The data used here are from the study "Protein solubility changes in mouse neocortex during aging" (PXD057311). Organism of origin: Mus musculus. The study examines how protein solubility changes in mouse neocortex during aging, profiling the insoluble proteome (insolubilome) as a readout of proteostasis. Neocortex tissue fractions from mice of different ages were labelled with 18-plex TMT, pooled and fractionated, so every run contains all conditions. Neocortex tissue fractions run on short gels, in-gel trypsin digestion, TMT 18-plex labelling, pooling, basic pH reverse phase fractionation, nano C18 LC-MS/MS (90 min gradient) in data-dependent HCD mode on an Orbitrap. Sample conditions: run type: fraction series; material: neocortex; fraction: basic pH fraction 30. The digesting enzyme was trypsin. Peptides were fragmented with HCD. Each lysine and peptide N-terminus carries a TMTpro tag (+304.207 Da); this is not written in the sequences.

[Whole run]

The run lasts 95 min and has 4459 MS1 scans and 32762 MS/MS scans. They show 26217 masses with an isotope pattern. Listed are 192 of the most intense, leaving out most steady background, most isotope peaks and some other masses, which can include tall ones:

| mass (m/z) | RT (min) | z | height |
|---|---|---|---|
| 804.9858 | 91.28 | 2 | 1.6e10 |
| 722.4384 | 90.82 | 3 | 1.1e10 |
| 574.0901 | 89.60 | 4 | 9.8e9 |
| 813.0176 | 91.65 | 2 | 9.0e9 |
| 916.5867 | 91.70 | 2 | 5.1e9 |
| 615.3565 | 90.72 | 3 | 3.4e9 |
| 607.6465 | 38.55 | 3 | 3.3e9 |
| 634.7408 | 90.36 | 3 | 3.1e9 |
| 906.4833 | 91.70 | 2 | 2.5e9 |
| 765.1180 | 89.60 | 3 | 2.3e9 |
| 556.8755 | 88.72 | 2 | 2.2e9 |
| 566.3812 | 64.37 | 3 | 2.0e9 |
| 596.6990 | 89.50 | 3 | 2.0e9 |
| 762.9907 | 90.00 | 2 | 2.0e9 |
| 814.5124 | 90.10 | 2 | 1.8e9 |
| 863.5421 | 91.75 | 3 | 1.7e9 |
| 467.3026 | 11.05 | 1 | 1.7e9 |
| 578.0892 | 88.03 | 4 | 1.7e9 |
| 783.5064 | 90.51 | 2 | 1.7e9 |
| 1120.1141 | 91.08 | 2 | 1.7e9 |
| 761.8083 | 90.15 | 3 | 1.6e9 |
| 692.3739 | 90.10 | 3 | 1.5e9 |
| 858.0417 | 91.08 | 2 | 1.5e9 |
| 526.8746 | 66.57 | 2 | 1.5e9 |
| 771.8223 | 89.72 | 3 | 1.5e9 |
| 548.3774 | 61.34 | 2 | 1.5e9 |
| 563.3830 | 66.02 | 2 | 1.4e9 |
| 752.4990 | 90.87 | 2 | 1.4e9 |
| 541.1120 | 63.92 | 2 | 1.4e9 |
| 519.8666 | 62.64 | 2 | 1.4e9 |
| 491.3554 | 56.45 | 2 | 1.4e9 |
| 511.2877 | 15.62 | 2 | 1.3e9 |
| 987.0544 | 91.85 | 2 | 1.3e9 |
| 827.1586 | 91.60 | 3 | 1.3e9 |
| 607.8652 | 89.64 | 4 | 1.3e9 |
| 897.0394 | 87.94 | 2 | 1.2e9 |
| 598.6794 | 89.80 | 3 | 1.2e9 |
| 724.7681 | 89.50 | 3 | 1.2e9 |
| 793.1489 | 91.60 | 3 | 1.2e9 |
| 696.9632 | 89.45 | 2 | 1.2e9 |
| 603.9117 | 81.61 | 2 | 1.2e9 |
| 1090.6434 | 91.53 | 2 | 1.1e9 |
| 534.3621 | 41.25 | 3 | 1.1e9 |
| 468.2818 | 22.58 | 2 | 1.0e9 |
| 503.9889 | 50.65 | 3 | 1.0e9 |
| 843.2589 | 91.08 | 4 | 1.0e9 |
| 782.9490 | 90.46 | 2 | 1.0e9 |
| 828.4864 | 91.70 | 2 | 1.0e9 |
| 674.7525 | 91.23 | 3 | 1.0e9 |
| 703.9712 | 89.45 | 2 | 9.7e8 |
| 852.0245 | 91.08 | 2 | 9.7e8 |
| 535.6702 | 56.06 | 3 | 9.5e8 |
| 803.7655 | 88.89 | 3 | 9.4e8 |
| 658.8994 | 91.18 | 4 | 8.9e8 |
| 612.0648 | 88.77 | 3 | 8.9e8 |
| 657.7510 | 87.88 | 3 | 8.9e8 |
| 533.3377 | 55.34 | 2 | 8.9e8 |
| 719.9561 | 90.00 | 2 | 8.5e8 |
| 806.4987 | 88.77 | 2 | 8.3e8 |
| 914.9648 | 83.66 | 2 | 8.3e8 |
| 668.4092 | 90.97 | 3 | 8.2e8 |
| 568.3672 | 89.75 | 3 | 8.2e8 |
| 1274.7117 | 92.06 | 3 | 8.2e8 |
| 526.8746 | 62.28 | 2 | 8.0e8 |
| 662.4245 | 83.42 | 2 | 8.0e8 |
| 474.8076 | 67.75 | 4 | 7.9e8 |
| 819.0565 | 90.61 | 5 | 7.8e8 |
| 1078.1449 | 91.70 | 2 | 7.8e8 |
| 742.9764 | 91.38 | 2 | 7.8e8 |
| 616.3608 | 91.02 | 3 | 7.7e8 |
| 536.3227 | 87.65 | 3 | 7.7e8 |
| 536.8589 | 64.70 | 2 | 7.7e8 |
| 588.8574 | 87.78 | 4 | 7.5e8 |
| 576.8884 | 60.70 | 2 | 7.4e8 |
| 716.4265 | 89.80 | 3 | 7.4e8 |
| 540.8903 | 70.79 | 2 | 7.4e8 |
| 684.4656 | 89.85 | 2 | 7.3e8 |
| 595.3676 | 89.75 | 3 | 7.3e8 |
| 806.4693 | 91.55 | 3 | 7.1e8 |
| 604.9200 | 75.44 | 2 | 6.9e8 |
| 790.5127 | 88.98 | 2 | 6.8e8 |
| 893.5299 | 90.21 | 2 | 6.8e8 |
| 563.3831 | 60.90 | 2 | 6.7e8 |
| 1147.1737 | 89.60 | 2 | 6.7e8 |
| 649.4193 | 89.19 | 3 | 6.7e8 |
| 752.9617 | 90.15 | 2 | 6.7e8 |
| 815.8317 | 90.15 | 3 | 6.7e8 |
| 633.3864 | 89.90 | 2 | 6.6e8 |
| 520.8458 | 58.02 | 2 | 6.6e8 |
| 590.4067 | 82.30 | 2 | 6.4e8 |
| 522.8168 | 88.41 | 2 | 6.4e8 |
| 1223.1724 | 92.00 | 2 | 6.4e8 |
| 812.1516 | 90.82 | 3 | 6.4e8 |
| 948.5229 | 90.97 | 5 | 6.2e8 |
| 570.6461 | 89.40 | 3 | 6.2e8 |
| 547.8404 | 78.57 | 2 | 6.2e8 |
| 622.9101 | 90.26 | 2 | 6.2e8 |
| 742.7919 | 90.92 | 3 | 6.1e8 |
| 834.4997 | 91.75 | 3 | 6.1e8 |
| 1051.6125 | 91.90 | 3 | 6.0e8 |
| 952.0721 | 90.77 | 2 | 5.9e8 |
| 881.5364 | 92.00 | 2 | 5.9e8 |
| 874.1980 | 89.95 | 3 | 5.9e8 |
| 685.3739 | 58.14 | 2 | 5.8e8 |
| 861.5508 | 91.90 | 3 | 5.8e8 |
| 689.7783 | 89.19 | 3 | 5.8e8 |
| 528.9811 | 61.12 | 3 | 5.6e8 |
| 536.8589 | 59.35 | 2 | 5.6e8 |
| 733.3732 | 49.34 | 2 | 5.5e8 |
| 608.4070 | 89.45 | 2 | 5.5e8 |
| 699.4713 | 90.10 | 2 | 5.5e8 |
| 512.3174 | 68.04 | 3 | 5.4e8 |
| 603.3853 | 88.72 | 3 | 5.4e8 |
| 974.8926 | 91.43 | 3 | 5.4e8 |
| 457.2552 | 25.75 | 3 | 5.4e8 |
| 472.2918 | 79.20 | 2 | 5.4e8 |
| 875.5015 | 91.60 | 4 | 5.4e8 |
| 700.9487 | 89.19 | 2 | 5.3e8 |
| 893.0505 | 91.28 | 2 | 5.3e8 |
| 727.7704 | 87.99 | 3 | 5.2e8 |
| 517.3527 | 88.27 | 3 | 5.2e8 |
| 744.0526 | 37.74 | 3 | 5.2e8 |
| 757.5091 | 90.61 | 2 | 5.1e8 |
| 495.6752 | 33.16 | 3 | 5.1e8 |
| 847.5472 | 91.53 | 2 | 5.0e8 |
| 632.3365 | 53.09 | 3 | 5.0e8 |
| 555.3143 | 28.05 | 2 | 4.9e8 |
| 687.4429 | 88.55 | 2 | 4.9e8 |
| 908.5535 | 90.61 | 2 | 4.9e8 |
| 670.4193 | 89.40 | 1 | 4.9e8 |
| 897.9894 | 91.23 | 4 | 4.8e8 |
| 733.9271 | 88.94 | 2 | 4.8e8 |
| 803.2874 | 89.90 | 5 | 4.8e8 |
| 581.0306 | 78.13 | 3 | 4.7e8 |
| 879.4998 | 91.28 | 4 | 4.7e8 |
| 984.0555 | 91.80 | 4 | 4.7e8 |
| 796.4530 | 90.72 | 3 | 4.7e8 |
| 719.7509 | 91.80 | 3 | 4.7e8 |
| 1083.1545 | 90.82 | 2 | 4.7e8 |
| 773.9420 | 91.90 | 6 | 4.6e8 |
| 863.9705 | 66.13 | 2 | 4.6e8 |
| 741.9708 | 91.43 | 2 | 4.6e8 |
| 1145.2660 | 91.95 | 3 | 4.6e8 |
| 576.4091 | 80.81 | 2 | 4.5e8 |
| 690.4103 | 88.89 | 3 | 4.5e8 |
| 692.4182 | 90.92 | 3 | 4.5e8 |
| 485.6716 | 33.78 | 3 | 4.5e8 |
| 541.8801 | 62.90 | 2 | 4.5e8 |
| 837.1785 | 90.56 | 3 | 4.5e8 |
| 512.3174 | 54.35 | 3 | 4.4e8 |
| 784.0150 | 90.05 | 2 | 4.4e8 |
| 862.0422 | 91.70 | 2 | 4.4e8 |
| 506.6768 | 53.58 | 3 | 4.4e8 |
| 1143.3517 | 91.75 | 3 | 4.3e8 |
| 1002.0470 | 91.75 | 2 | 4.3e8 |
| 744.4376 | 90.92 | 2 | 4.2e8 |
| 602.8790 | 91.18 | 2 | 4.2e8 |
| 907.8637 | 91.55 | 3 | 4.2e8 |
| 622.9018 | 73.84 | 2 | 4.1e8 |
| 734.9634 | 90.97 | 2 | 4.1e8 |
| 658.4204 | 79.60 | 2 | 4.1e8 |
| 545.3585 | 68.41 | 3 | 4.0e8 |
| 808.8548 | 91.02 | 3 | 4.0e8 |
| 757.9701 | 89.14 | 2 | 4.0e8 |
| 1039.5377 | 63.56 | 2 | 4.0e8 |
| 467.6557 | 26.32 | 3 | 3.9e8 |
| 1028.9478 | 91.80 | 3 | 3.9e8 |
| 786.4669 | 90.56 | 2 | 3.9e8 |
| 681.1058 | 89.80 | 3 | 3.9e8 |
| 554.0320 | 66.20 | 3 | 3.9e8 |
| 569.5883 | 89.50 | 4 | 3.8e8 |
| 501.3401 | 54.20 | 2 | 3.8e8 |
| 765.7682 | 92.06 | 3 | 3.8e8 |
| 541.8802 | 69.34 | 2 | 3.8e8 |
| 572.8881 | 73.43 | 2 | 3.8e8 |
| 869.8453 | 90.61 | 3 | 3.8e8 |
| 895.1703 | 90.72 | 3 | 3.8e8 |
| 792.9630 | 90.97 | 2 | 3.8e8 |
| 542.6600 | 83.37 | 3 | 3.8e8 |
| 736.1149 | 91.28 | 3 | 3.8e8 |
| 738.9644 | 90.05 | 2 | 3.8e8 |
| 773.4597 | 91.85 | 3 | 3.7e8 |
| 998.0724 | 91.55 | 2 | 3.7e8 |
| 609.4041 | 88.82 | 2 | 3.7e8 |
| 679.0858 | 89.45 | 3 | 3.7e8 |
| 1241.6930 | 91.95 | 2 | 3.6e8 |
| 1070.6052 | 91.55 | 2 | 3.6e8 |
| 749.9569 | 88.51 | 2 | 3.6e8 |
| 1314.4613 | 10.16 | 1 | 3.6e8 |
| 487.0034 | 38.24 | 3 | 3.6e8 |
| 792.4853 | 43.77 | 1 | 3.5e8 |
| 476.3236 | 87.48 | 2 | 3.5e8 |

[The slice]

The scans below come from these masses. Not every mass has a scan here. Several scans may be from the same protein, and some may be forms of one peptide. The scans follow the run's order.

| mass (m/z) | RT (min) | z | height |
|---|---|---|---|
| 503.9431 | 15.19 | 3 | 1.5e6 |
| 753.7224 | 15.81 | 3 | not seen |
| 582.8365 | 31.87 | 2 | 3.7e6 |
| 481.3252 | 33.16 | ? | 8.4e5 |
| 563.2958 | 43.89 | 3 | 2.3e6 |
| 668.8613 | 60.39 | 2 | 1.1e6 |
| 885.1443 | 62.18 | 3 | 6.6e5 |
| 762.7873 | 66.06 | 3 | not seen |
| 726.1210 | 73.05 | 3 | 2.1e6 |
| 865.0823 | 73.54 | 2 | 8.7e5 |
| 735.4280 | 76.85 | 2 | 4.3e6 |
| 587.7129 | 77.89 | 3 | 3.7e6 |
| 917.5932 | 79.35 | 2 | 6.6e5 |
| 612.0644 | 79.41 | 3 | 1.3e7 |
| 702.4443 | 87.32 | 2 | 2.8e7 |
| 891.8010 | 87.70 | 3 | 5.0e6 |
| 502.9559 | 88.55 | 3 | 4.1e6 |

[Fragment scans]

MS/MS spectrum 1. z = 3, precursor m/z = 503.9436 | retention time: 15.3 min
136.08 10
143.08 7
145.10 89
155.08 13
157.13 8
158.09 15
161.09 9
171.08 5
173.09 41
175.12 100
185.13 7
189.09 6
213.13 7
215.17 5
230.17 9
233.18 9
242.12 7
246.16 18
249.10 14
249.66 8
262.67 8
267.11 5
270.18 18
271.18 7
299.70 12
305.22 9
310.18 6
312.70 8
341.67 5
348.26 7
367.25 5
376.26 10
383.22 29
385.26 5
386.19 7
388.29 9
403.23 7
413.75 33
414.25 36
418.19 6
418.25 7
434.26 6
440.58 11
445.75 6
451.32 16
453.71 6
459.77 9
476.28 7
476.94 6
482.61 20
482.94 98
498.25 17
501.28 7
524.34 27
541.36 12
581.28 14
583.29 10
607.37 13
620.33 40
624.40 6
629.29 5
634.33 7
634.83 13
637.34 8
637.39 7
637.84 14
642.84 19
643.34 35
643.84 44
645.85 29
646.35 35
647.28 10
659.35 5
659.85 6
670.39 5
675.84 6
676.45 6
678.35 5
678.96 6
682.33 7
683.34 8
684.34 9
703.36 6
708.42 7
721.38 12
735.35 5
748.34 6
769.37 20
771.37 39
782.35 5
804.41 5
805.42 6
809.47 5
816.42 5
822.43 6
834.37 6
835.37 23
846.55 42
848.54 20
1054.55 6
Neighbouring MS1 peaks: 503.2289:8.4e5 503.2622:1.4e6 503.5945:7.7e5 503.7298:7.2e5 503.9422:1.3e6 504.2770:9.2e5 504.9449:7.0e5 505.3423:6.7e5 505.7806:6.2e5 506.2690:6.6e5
Fragment matches: y1 = 175.12, b3 = 620.33, y7-CH4SO(2+) = 413.75, y4-NH3 = 524.34, prec-CH4SO(3+) = 482.61, y1-NH3 = 158.09, b4 = 721.38, y4 = 541.36, b1 = 376.26, cleaved tag = 305.22, y4-NH3(2+) = 262.67, y4(2+) = 271.18, a1 = 348.26, b5 = 822.43, y5-CH4SO = 624.40, b9-H2O(2+) iso1 = 659.85, b4-H2O = 703.36, y7(2+) = 445.75, b5-H2O = 804.41, b9-H2O(2+) = 659.35
Interpretation: AEDTTM(ox)PIRR
How sure: near certain, 99%
From: Heterochromatin protein 1-binding protein 3 (Hp1bp3, Q3TEA8)

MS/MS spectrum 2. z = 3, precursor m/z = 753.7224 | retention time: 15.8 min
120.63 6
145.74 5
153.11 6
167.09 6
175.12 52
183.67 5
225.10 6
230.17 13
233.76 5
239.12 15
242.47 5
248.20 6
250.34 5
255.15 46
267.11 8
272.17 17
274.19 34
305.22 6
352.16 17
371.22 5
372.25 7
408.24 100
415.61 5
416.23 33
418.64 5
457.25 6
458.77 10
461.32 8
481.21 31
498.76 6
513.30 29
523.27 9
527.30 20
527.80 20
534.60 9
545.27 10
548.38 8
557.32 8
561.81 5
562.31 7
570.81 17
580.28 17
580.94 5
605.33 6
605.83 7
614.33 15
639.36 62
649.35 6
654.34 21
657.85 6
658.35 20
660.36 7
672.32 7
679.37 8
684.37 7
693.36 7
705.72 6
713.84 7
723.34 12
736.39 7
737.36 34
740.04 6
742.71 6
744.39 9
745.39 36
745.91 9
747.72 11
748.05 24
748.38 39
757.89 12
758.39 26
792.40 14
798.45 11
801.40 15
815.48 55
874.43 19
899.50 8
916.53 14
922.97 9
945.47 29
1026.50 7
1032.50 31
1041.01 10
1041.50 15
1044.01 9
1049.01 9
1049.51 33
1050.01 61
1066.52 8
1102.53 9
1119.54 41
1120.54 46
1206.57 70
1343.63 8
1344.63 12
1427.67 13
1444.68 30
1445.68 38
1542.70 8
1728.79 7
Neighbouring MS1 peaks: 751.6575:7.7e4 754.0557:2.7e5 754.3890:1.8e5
Fragment matches: b5(2+) = 408.24, y12 = 1206.57, b5 = 815.48, y1 = 175.12, y2-NH3 = 255.15, y11 iso1 = 1120.54, y11 = 1119.54, prec-NH3(3+) iso1 = 748.38, y14 iso1 = 1445.68, y7 = 745.39, y4 = 416.23, y10 = 1032.50, y14 = 1444.68, y9 = 945.47, prec-NH3(3+) = 748.05, b7(2+) iso1 = 527.80, y6 = 658.35, b7(2+) = 527.30, y8 = 874.43, y2 = 272.17, b8(2+) = 570.81, b9(2+) = 614.33, int TH = 239.12, b13(2+) = 801.40, b13-H2O(2+) = 792.40, b6 = 916.53, b12(2+) = 757.89, y13 iso1 = 1344.63, b5-NH3 = 798.45, prec-H2O(3+) = 747.72, b6(2+) = 458.77, y5 = 545.27, b1 = 461.32, b6-NH3 = 899.50, y13 = 1343.63, y13(2+) = 672.32, b11(2+) = 693.36, y14-H2O(2+) = 713.84, b11-H2O(2+) = 684.37, b9-H2O(2+) iso1 = 605.83, b8-H2O(2+) iso1 = 562.31, b10(2+) = 657.85, int HS = 225.10, cleaved tag = 305.22, b9-H2O(2+) = 605.33, b8-H2O(2+) = 561.81
Interpretation: RAPADTHSSSAESIEGSPR
How sure: near certain, 99%
From: Arf-GAP with GTPase, ANK repeat and PH domain-containing protein 1 (Agap1, E9Q3K3)

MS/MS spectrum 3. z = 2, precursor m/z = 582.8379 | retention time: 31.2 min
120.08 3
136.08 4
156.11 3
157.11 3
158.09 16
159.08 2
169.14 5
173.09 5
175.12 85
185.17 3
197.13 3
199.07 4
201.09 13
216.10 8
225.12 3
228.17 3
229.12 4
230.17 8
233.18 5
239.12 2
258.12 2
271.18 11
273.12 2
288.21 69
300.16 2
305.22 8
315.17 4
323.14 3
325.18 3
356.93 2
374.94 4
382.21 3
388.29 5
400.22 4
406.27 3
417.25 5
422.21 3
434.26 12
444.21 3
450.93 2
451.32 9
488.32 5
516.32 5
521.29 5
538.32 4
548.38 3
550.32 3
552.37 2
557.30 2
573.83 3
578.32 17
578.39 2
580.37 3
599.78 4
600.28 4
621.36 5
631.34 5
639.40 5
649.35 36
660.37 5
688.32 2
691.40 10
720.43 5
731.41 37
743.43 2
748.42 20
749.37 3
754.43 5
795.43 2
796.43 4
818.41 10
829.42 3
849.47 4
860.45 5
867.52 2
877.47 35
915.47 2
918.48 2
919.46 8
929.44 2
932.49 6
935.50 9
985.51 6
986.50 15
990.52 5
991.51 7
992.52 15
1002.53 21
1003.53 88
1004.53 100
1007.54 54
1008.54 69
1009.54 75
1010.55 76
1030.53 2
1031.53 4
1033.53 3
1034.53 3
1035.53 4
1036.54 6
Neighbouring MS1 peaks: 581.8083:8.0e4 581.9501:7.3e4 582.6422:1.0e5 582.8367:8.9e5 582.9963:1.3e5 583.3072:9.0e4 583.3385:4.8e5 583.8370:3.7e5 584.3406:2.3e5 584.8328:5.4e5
Fragment matches: y1 = 175.12, y2 = 288.21, y6 = 731.41, b3 = 649.35, b5 = 877.47, b4 = 748.42, y1-NH3 = 158.09, b1 = 434.26, y2-NH3 = 271.18, cleaved tag = 305.22, y4 = 516.32, a4 = 720.43, b3-H2O = 631.34, y3 = 417.25, b2 = 521.29, a3 = 621.36, a5 = 849.47, int SQV = 315.17, y3-NH3 = 400.22, prec-H2O(2+) = 573.83, int SQVE = 444.21, y1-H2O = 157.11, a1 = 406.27
Interpretation: ESQVELR
How sure: near certain, 99%
From: SNARE-associated protein Snapin (Snapin, Q9Z266)

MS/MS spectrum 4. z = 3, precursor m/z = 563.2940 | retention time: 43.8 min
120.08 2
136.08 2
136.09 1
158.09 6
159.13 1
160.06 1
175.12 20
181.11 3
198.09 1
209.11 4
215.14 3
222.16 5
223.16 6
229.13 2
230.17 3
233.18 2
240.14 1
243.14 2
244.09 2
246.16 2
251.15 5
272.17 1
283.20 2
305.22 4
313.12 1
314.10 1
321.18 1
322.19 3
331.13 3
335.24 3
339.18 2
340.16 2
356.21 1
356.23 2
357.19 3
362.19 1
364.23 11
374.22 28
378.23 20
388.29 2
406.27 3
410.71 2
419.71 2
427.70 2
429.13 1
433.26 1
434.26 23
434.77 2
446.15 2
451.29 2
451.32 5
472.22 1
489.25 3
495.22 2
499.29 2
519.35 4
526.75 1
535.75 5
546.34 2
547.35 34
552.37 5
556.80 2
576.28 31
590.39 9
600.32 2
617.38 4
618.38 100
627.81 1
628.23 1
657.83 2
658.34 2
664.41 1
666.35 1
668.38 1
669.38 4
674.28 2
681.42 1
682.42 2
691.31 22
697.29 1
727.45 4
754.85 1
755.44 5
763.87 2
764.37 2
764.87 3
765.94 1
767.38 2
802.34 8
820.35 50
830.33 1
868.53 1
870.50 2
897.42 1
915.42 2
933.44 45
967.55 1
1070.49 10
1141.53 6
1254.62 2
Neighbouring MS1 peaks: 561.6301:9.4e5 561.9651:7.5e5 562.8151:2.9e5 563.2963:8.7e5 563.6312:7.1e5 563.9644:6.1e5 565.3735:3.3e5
Fragment matches: b3 = 618.38, y7 = 820.35, y8 = 933.44, b2 = 547.35, y5 = 576.28, y3 = 374.22, b1 = 434.26, y6 = 691.31, b4(2+) = 378.23, y1 = 175.12, y9 = 1070.49, a3 = 590.39, y7-H2O = 802.34, int HL-CO = 223.16, y1-NH3 = 158.09, y10 = 1141.53, int HL = 251.15, b4 = 755.44, y9(2+) = 535.75, int AH = 209.11, a4 = 727.45, a2 = 519.35, cleaved tag = 305.22, int LE-CO = 215.14, int SDQ = 331.13, a1 = 406.27, y4 = 489.25, int AH-CO = 181.11, int LAH = 322.19, y3-NH3 = 357.19, y11 = 1254.62, b7(2+) = 556.80, b9(2+) iso1 = 658.34, b6(2+) = 499.29, b9(2+) = 657.83, y2 = 246.16, int LE = 243.14, y8-H2O = 915.42, b8(2+) = 600.32, b5(2+) = 434.77, y2-NH3 = 229.13, int DQ = 244.09, int DSDQ = 446.15, y6-NH3 = 674.28, int HLED = 495.22, y3-H2O = 356.21, y9-H2O(2+) = 526.75, b5 = 868.53, int SDQ-H2O = 313.12, y11(2+) = 627.81, y4-NH3 = 472.22
Interpretation: ELAHLEDSDQAR
How sure: near certain, 99%
From: Disco-interacting protein 2 homolog A (Dip2a, Q8BWT5)

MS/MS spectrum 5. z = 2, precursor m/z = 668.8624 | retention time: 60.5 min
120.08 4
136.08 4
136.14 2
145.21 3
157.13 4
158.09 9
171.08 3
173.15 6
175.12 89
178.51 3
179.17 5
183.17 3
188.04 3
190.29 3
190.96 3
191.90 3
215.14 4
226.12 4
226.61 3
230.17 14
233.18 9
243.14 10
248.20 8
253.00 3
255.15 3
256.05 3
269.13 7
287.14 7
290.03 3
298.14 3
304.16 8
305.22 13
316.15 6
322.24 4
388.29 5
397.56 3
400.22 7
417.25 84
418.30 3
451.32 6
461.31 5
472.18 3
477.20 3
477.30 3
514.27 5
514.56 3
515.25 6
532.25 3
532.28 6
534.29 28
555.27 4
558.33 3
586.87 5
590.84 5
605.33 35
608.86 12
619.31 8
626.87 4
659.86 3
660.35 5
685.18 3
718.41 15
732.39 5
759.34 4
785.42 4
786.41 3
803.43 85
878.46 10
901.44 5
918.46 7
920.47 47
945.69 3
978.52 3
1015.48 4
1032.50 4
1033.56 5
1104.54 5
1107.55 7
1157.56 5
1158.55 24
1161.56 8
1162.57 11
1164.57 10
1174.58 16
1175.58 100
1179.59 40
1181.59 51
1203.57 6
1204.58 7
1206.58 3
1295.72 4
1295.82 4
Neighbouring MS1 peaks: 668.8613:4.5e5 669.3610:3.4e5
Fragment matches: y1 = 175.12, y7 = 803.43, y3 = 417.25, b6 = 920.47, b3 = 605.33, b2 = 534.29, b4 = 718.41, cleaved tag = 305.22, int LE = 243.14, y1-NH3 = 158.09, y5 = 619.31, y2 = 304.16, y8 = 918.46, y2-NH3 = 287.14, y3-NH3 = 400.22, y4-NH3 = 515.25, int LSD = 316.15, y4 = 532.28, y6 = 732.39, prec-NH3(2+) = 660.35, y8-NH3 = 901.44, y4-H2O = 514.27, b7 = 1033.56, y7-H2O = 785.42, int LE-CO = 215.14, int LSD-H2O = 298.14, prec-H2O(2+) = 659.86, y7-NH3 = 786.41
Interpretation: NDALSDLER
How sure: near certain, 99%
From: Arf-GAP with GTPase, ANK repeat and PH domain-containing protein 1 (Agap1, E9Q3K3)

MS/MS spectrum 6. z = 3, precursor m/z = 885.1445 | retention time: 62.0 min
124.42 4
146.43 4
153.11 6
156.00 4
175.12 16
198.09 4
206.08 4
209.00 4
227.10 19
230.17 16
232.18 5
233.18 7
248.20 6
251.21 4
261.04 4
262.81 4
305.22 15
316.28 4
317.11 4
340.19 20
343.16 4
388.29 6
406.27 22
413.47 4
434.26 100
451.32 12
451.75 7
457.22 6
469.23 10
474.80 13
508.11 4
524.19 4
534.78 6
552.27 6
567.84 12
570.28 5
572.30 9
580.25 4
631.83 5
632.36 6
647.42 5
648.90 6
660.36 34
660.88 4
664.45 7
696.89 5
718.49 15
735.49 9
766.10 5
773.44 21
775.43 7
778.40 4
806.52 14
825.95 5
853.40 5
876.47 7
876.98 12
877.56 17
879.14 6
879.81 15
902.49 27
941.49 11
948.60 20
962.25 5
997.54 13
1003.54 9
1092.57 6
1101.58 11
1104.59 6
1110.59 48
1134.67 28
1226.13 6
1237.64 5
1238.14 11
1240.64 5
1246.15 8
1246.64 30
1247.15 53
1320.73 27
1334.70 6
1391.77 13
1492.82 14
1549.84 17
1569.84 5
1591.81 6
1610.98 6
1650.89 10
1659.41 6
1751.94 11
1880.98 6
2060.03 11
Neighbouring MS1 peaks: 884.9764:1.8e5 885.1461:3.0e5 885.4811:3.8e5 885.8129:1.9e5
Fragment matches: b1 = 434.26, y20(2+) = 1110.59, b3 = 660.36, y9 = 1134.67, b5 = 902.49, y11 = 1320.73, a1 = 406.27, b4 = 773.44, int PEL = 340.19, y7 = 948.60, int PE = 227.10, y6 = 877.56, y14 = 1549.84, y1 = 175.12, cleaved tag = 305.22, y5 = 806.52, y13 = 1492.82, y12 = 1391.77, y18(2+) = 997.54, y7(2+) = 474.80, y16(2+) iso1 = 876.98, y9(2+) = 567.84, y16 = 1751.94, y20-H2O(2+) = 1101.58, y15 = 1650.89, int PELE = 469.23, b6 = 1003.54, y4 = 735.49, y3 = 664.45, y16(2+) = 876.47, y14(2+) = 775.43, prec-H2O(3+) = 879.14, y10(2+) = 632.36, b7 = 1104.59, y17 = 1880.98, y3-NH3 = 647.42, int PELET = 570.28, y15(2+) = 825.95, int EAAA = 343.16
Interpretation: EPELETTGTAGEGEAAAAGKR
How sure: near certain, 99%
From: ATP-dependent RNA helicase DDX51 (Ddx51, Q6P9R1)

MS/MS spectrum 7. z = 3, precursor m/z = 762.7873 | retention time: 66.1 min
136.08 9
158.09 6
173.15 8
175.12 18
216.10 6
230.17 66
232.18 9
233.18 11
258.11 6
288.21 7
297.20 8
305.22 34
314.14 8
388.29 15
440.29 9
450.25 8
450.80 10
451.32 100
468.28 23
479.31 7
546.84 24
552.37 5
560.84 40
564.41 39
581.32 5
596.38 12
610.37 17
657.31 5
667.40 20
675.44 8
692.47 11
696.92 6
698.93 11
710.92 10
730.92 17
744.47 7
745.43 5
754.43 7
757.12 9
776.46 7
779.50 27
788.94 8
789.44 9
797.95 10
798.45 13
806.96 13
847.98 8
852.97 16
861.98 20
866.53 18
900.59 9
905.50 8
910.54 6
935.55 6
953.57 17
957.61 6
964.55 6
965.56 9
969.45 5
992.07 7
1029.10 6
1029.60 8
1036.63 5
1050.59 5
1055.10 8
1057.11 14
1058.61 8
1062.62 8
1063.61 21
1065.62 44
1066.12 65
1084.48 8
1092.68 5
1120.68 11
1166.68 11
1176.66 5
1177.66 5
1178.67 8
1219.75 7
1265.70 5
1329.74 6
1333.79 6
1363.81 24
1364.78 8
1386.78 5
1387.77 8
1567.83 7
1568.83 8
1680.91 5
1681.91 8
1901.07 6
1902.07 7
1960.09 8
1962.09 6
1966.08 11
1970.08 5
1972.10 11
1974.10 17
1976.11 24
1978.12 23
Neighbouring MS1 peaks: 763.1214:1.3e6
Fragment matches: y1 = 451.32, b4(2+) = 560.84, y2 = 564.41, cleaved tag = 305.22, y4 = 779.50, b1 = 468.28, b6(2+) = 667.40, b10(2+) = 861.98, y5 = 866.53, b5(2+) = 610.37, y6 = 953.57, b10-H2O(2+) = 852.97, b9(2+) iso1 = 798.45, y3 = 692.47, y8 = 1166.68, b4 = 1120.68, b9(2+) = 797.95, b2(2+) = 450.80, b7(2+) = 710.92, prec-NH3(3+) = 757.12, b9-H2O(2+) iso1 = 789.44, immonium Y = 136.08, a1 = 440.29, b2 = 900.59, b9-H2O(2+) = 788.94, y3-NH3 = 675.44, y10 iso1 = 1387.77, b5 = 1219.75, b3(2+) = 479.31, b8(2+) = 754.43, b3 = 957.61, b6 = 1333.79, y6-H2O = 935.55, y9 = 1329.74, y7-NH3 = 1050.59, b8-H2O(2+) = 745.43, a4 = 1092.68, y10 = 1386.78
Interpretation: YKGYVNSSSQIK
How sure: near certain, 99%
From: WD repeat-containing protein 44 (Wdr44, Q6NVE8)

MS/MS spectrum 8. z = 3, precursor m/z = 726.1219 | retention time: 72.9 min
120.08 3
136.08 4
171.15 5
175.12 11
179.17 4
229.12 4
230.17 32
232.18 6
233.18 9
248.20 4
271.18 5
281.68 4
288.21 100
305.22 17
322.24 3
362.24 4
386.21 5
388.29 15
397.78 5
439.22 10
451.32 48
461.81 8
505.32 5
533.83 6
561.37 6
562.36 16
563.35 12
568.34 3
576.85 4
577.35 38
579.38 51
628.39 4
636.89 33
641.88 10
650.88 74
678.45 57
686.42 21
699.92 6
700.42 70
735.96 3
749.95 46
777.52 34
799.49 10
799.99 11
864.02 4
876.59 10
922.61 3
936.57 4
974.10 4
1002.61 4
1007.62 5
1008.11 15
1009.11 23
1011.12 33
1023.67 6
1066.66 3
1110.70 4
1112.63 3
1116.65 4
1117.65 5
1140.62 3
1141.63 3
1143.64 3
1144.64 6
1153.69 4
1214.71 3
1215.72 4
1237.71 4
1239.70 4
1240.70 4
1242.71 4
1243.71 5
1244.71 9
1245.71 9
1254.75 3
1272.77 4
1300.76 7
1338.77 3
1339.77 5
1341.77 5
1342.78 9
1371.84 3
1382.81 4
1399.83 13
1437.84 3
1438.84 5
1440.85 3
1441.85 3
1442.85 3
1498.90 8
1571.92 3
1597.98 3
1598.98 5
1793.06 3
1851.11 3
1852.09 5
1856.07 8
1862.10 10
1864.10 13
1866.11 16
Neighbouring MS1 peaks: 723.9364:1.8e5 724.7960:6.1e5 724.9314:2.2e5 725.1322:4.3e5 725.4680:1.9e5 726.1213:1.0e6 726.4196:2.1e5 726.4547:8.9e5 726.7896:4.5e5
Fragment matches: b8(2+) = 650.88, b9(2+) = 700.42, y3 = 678.45, y2 = 579.38, y1 = 451.32, b10(2+) = 749.95, b7(2+) = 577.35, y4 = 777.52, cleaved tag = 305.22, y2-NH3 = 562.36, b9 = 1399.83, b11(2+) iso1 = 799.99, b8-H2O(2+) = 641.88, y5 = 876.59, b11(2+) = 799.49, b10 = 1498.90, b4(2+) = 461.81, b8 = 1300.76, y2-H2O = 561.37, y6 = 1023.67, b6(2+) = 533.83, b2(2+) = 397.78, b5(2+) = 505.32, b11 iso1 = 1598.98, b7 = 1153.69, a8 = 1272.77, y7 = 1110.70, y2-NH3(2+) = 281.68, b1 = 362.24, y11 = 1382.81, b4 = 922.61, b7-H2O(2+) = 568.34, immonium F = 120.08, a9 = 1371.84, y9 = 1254.75, b6 = 1066.66, b11 = 1597.98
Interpretation: GKGASGSFVVVQK
How sure: near certain, 99%
From: Heterochromatin protein 1-binding protein 3 (Hp1bp3, Q3TEA8)

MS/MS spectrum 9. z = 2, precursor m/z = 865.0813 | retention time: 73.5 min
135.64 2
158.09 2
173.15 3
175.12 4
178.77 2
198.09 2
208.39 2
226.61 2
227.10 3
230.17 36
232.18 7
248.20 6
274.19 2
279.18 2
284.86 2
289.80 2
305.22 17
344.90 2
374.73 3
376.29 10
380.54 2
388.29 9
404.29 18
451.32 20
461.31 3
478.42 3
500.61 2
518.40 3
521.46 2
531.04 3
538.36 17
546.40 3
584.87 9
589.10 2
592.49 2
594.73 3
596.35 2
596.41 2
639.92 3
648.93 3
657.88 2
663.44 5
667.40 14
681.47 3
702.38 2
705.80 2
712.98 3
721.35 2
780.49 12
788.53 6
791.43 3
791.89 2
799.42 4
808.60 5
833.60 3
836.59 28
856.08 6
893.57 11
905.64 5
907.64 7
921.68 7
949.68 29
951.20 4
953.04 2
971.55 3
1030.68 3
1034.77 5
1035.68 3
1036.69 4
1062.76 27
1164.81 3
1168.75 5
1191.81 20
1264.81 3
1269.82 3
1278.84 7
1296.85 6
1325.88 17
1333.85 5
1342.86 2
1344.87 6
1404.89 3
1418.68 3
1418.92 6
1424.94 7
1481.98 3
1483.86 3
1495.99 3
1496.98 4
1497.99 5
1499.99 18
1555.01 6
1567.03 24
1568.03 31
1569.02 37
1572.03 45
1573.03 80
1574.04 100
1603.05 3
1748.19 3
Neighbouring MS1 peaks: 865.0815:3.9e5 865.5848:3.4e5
Fragment matches: b3 = 949.68, b2 = 836.59, b4 = 1062.76, y1 = 451.32, b5 = 1191.81, b1 = 404.29, y6 = 1325.88, y2 = 538.36, cleaved tag = 305.22, y3 = 667.40, y4 = 780.49, y5 = 893.57, a1 = 376.29, b6 = 1278.84, a3 = 921.68, prec-H2O(2+) = 856.08, int KLIE = 788.53, a2 = 808.60, y6(2+) = 663.44, a4 = 1034.77, b6(2+) = 639.92, b5(2+) = 596.41
Interpretation: VKLIESK
How sure: near certain, 99%
From: Ubiquitin-conjugating enzyme E2 H (Ube2h, P62257) (or a close relative)

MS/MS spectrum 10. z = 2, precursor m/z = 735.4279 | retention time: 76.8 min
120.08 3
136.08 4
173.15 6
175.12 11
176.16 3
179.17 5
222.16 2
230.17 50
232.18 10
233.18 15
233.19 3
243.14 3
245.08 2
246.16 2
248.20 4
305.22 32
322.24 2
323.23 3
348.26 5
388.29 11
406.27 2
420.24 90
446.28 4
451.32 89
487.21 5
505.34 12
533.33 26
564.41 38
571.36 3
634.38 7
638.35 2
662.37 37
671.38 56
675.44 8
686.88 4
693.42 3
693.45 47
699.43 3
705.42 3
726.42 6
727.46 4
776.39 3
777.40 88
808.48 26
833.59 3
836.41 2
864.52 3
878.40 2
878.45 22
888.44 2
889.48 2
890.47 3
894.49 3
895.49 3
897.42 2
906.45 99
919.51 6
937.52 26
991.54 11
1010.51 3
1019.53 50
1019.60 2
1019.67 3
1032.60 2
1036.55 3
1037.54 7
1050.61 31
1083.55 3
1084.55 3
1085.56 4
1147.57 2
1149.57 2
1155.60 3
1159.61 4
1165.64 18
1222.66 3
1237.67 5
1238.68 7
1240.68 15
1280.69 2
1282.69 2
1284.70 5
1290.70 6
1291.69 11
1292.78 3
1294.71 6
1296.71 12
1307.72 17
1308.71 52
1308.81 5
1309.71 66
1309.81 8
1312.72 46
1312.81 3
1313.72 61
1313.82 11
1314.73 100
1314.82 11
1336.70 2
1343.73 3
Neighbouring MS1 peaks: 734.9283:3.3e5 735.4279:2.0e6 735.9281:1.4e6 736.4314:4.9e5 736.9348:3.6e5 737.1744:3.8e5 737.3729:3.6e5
Fragment matches: b5 = 906.45, b1 = 420.24, y1 = 451.32, b4 = 777.40, b6 = 1019.53, y3 = 693.45, y2 = 564.41, b3 = 662.37, cleaved tag = 305.22, y6 = 1050.61, y5 = 937.52, y4 = 808.48, b2 = 533.33, a5 = 878.45, a2 = 505.34, a6 = 991.54, y3-H2O = 675.44, a3 = 634.38, prec-H2O(2+) = 726.42, y5-H2O = 919.51, int IEDE = 487.21, int IE = 243.14, b5-H2O = 888.44, int ED = 245.08, y6-H2O = 1032.60
Interpretation: DIEDEIK
How sure: near certain, 99%
From: Autotaxin (Enpp2, Q9R1E6)

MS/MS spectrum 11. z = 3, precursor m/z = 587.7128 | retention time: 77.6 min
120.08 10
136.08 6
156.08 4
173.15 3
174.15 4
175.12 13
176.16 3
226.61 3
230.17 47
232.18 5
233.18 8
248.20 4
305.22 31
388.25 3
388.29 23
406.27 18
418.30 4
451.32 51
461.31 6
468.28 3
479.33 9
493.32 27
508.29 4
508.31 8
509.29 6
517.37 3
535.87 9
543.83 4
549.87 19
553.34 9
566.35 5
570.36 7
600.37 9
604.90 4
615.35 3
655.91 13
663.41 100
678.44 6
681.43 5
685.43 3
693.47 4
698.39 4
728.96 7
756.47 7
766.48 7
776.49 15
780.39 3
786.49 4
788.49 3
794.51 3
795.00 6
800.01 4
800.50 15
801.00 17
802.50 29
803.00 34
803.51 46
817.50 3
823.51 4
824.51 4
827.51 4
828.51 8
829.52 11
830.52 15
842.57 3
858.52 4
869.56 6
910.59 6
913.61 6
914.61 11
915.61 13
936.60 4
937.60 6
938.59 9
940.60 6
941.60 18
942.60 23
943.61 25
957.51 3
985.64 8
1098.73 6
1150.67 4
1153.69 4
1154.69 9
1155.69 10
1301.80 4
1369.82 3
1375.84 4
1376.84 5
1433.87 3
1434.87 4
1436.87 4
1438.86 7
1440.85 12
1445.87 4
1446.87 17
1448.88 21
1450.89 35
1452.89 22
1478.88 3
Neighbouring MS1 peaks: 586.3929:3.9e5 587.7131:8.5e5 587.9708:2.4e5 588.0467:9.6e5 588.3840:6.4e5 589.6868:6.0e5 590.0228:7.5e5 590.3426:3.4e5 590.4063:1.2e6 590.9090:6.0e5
Fragment matches: y3 = 663.41, y1 = 451.32, cleaved tag = 305.22, b3(2+) = 493.32, b4(2+) = 549.87, b1 = 406.27, y4 = 776.49, b6(2+) = 655.91, immonium F = 120.08, b2 = 553.34, b3 = 985.64, y6(2+) = 678.44, b4 = 1098.73, y2 = 566.35, int FKI = 693.47, y5(2+) = 604.90
Interpretation: TFKIPDK
How sure: near certain, 99%
From: Spermatogenesis-defective protein 39 homolog (Vipas39, Q8BGQ1)

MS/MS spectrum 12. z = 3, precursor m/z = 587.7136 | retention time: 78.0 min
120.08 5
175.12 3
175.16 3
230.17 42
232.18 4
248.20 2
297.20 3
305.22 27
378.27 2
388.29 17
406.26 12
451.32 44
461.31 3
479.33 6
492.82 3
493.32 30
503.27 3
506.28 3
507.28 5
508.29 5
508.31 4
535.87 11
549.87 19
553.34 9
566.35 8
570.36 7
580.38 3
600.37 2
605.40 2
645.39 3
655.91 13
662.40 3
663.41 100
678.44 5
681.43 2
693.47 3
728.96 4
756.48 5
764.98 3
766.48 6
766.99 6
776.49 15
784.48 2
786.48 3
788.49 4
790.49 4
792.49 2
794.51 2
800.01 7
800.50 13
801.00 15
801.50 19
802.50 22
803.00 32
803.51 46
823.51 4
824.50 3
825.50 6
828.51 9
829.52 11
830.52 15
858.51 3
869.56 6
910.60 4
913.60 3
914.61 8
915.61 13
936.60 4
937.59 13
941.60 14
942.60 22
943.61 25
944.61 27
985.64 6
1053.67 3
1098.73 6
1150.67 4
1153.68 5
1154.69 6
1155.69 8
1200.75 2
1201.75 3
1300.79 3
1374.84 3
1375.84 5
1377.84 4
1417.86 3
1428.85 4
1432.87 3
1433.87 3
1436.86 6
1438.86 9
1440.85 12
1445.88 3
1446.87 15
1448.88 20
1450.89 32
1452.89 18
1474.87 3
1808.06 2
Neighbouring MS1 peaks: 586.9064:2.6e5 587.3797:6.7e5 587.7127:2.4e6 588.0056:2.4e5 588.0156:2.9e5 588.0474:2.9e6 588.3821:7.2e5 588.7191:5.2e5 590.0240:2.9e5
Same precursor as scan 11 and at about the same time. Recurring here: scan 11's b4, b4(2+), b6(2+), y1, y2, y3, y4 and y6(2+).
Fragment matches: y3 = 663.41, y1 = 451.32, b3(2+) = 493.32, cleaved tag = 305.22, b4(2+) = 549.87, y4 = 776.49, b6(2+) = 655.91, b1 = 406.26, b2 = 553.34, y2 = 566.35, b3 = 985.64, b4 = 1098.73, y6(2+) = 678.44, immonium F = 120.08, int FKI = 693.47, y3-H2O = 645.39, a1 = 378.27
Interpretation: TFKIPDK
How sure: near certain, 99%
From: Spermatogenesis-defective protein 39 homolog (Vipas39, Q8BGQ1)

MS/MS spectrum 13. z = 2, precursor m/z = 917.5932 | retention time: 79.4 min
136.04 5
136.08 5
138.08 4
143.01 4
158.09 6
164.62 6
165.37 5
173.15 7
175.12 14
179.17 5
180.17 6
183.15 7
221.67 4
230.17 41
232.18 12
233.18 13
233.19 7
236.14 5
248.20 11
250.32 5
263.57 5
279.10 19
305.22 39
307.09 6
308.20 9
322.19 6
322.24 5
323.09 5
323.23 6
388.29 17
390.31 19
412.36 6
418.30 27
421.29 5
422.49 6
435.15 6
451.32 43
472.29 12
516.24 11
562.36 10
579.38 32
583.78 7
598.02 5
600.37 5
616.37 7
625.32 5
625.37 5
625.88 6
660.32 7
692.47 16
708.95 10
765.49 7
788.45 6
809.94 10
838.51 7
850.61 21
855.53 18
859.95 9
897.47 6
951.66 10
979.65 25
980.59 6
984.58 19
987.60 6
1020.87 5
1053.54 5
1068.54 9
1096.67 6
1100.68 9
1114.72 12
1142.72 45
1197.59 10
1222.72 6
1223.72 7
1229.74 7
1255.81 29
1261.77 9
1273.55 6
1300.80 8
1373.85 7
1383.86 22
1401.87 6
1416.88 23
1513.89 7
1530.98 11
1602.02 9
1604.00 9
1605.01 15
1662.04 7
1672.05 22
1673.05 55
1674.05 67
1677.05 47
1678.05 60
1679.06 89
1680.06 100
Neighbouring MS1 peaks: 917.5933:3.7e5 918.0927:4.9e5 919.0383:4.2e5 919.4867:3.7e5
Fragment matches: b4 = 1142.72, y1 = 451.32, cleaved tag = 305.22, y2 = 579.38, b5 = 1255.81, b1 = 418.30, b3 = 979.65, y6 = 1416.88, b6 = 1383.86, b2 = 850.61, a1 = 390.31, y5 = 984.58, y4 = 855.53, y3 = 692.47, a4 = 1114.72, y2-NH3 = 562.36, a3 = 951.66, y6(2+) = 708.95, y4-NH3 = 838.51, immonium Y = 136.08
Interpretation: IKEYIQK
How sure: near certain, 99%
From: Ubiquitin-conjugating enzyme E2 H (Ube2h, P62257)

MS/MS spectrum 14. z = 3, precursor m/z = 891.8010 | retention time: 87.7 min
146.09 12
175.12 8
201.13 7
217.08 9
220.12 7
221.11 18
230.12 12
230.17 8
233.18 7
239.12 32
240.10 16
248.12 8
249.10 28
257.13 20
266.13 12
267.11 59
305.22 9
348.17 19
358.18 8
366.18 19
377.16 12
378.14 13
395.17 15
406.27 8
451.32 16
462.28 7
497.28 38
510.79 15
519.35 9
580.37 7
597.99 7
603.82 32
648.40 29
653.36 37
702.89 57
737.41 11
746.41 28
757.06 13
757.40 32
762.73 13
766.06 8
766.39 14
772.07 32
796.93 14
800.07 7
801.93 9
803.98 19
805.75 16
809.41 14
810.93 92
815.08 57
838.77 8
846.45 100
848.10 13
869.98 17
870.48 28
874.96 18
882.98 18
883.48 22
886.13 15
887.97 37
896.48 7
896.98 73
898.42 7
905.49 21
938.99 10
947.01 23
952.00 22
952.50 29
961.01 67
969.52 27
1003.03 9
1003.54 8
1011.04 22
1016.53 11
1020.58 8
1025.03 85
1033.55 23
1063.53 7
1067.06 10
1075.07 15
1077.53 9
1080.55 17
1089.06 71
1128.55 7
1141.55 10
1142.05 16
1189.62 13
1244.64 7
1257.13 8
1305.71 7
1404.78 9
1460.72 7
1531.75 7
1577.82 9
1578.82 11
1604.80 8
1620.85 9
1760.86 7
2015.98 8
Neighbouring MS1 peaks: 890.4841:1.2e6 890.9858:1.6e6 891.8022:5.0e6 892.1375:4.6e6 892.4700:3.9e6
Fragment matches: b13(2+) = 846.45, b12(2+) = 810.93, b16(2+) = 1025.03, b14(2+) = 896.98, b17(2+) = 1089.06, b15(2+) = 961.01, int HE = 267.11, b10(2+) = 702.89, y4 = 497.28, b14-H2O(2+) = 887.97, b9(2+) = 653.36, int HE-CO = 239.12, b8(2+) = 603.82, b3 = 648.40, b15-H2O(2+) iso1 = 952.50, int HE-H2O = 249.10, b11(2+) = 746.41, b15-H2O(2+) = 952.00, int QQ = 257.13, int HEV-H2O = 348.17, int HEV = 366.18, b17-NH3(2+) = 1080.55, b6(2+) = 510.79, int QHE = 395.17, prec-NH3(3+) = 886.13, b8-NH3 = 1189.62, int TQ = 230.12, int QHE-H2O = 377.16, int QH = 266.13, b11-H2O(2+) = 737.41, b16-NH3(2+) = 1016.53, cleaved tag = 305.22, b2 = 519.35, b12-H2O(2+) = 801.93, b10 = 1404.78, b12 = 1620.85, int SE = 217.08, b6 = 1020.58, b6-NH3 = 1003.54, b1 = 406.27, int TQQ = 358.18, b9 = 1305.71
Interpretation: TIETRDGEVVSEATQQQHEVL
How sure: near certain, 99%
From: Desmin (Des, P31001)

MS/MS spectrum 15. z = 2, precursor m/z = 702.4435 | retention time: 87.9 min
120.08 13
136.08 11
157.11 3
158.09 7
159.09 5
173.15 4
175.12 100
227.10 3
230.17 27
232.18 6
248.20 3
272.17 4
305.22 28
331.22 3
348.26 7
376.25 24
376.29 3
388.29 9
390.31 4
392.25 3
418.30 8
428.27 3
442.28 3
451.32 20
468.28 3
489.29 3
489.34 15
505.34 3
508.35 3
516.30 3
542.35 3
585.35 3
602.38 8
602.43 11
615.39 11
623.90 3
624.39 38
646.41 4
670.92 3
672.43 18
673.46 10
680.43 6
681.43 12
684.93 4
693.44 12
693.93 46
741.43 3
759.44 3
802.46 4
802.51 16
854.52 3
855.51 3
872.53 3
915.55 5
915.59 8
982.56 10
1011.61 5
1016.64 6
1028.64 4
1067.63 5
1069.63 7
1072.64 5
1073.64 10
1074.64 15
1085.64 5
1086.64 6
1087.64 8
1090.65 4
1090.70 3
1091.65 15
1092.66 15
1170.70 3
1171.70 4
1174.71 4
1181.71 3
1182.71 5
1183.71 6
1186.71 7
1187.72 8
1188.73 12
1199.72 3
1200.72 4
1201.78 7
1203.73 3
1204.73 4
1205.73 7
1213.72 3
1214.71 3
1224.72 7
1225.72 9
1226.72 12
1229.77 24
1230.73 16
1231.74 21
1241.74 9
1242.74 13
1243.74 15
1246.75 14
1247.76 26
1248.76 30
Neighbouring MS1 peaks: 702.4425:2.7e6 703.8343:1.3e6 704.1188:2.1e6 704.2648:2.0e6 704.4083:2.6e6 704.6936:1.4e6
Fragment matches: y1 = 175.12, prec-NH3(2+) = 693.93, cleaved tag = 305.22, b9 = 1229.77, b1 = 376.25, b5 = 802.51, b2 = 489.34, prec-H2O(2+) = 693.44, b3 = 602.43, b9(2+) = 615.39, b4 = 673.46, y5 = 602.38, b6 = 915.59, y1-NH3 = 158.09, a1 = 348.26, b7 = 1016.64, y8 = 915.55, y9-NH3 = 1011.61, y9 = 1028.64, y7 = 802.46, y1-H2O = 157.11, y5-NH3 = 585.35, y2 = 331.22, y4 = 489.29, int LTGR = 428.27
Interpretation: AILAELTGRR
How sure: near certain, 99%
From: Pyruvate dehydrogenase E1 component subunit alpha, somatic form, mitochondrial (Pdha1, P35486)

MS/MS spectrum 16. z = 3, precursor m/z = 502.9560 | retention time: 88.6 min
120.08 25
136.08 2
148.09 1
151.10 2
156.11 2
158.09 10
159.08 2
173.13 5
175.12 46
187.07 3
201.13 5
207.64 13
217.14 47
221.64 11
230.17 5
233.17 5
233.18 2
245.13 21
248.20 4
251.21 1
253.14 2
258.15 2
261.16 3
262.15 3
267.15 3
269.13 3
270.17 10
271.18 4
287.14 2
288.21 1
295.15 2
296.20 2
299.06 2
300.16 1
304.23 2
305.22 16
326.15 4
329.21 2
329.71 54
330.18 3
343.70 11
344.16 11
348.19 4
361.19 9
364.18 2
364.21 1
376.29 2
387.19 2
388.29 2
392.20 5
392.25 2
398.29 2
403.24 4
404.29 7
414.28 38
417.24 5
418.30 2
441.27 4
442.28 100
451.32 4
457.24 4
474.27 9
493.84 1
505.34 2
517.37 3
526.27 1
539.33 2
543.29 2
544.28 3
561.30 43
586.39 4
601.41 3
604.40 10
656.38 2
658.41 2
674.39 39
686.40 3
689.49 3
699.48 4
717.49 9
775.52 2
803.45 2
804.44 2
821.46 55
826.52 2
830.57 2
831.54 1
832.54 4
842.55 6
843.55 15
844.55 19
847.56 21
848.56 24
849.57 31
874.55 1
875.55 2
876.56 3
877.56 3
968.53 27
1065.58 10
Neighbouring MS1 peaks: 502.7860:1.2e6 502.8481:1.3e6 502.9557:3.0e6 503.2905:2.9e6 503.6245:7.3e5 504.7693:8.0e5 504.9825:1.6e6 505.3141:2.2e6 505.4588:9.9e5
Fragment matches: b1 = 442.28, y7 = 821.46, int PF-CO = 217.14, y1 = 175.12, y5 = 561.30, y6 = 674.39, a1 = 414.28, y8 = 968.53, immonium F = 120.08, int PF = 245.13, cleaved tag = 305.22, b1(2+) = 221.64, b3(2+) = 343.70, y3-NH3 = 344.16, y1-NH3 = 158.09, y9 = 1065.58, b2(2+) = 270.17, y3 = 361.19, y4 = 474.27, b4(2+) = 417.24, int PFF = 392.20, int LS = 201.13, int LS-CO = 173.13, int FLS = 348.19, y4-NH3 = 457.24, int FF-CO = 267.15, y5-NH3 = 544.28, b3 = 686.40, int FLS-H2O = 330.18, int GE = 187.07, b2-H2O(2+) = 261.16, y2-NH3 = 287.14, int GE-CO = 159.08, y7-H2O = 803.45, y6-H2O = 656.38, int FF = 295.15, y7-NH3 = 804.44, int SLG = 258.15, y5-H2O = 543.29, b2 = 539.33, a3 = 658.41, int SLGE = 387.19, int LGE = 300.16
Interpretation: HPFFLSLGER
How sure: near certain, 99%
From: Cyclin-dependent kinase 16 (Cdk16, Q04735)

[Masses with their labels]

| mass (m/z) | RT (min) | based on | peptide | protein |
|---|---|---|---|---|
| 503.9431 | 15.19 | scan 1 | AEDTTM(ox)PIRR | Hp1bp3 |
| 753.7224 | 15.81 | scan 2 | RAPADTHSSSAESIEGSPR | Agap1 |
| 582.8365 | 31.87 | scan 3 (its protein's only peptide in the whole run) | ESQVELR | Snapin (rests on one peptide) |
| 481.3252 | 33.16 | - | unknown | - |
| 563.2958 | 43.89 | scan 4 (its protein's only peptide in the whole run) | ELAHLEDSDQAR | Dip2a (rests on one peptide) |
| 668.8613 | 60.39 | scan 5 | NDALSDLER | Agap1 |
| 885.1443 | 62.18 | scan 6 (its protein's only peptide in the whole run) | EPELETTGTAGEGEAAAAGKR | Ddx51 (rests on one peptide) |
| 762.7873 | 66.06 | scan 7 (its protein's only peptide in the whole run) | YKGYVNSSSQIK | Wdr44 (rests on one peptide) |
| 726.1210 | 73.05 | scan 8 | GKGASGSFVVVQK | Hp1bp3 |
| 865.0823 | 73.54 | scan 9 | VKLIESK | Ube2h (or a close relative) |
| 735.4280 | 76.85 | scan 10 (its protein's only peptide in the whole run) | DIEDEIK | Enpp2 (rests on one peptide) |
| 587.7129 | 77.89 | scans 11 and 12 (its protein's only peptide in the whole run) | TFKIPDK | Vipas39 (rests on one peptide) |
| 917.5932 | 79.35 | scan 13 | IKEYIQK | Ube2h |
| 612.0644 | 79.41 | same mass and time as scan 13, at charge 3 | IKEYIQK | Ube2h |
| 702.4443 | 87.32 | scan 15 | AILAELTGRR | Pdha1 |
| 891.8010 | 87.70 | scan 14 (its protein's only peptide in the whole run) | TIETRDGEVVSEATQQQHEVL | Des (rests on one peptide) |
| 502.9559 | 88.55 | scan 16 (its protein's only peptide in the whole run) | HPFFLSLGER | Cdk16 (rests on one peptide) |

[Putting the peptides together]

- Scans 1 and 8: 2 peptides of Heterochromatin protein 1-binding protein 3 (Hp1bp3, Q3TEA8). These scans cover residues 34-43 and 223-235 of its 554 residues.
- Scans 2 and 5: 2 peptides of Arf-GAP with GTPase, ANK repeat and PH domain-containing protein 1 (Agap1, E9Q3K3). These scans cover residues 206-214 and 283-301 of its 1056 residues.
- Scans 9 and 13: 2 peptides of Ubiquitin-conjugating enzyme E2 H (Ube2h, P62257). These scans cover residues 16-22 and 141-147 of its 183 residues. 1 of the peptides could also come from a close relative.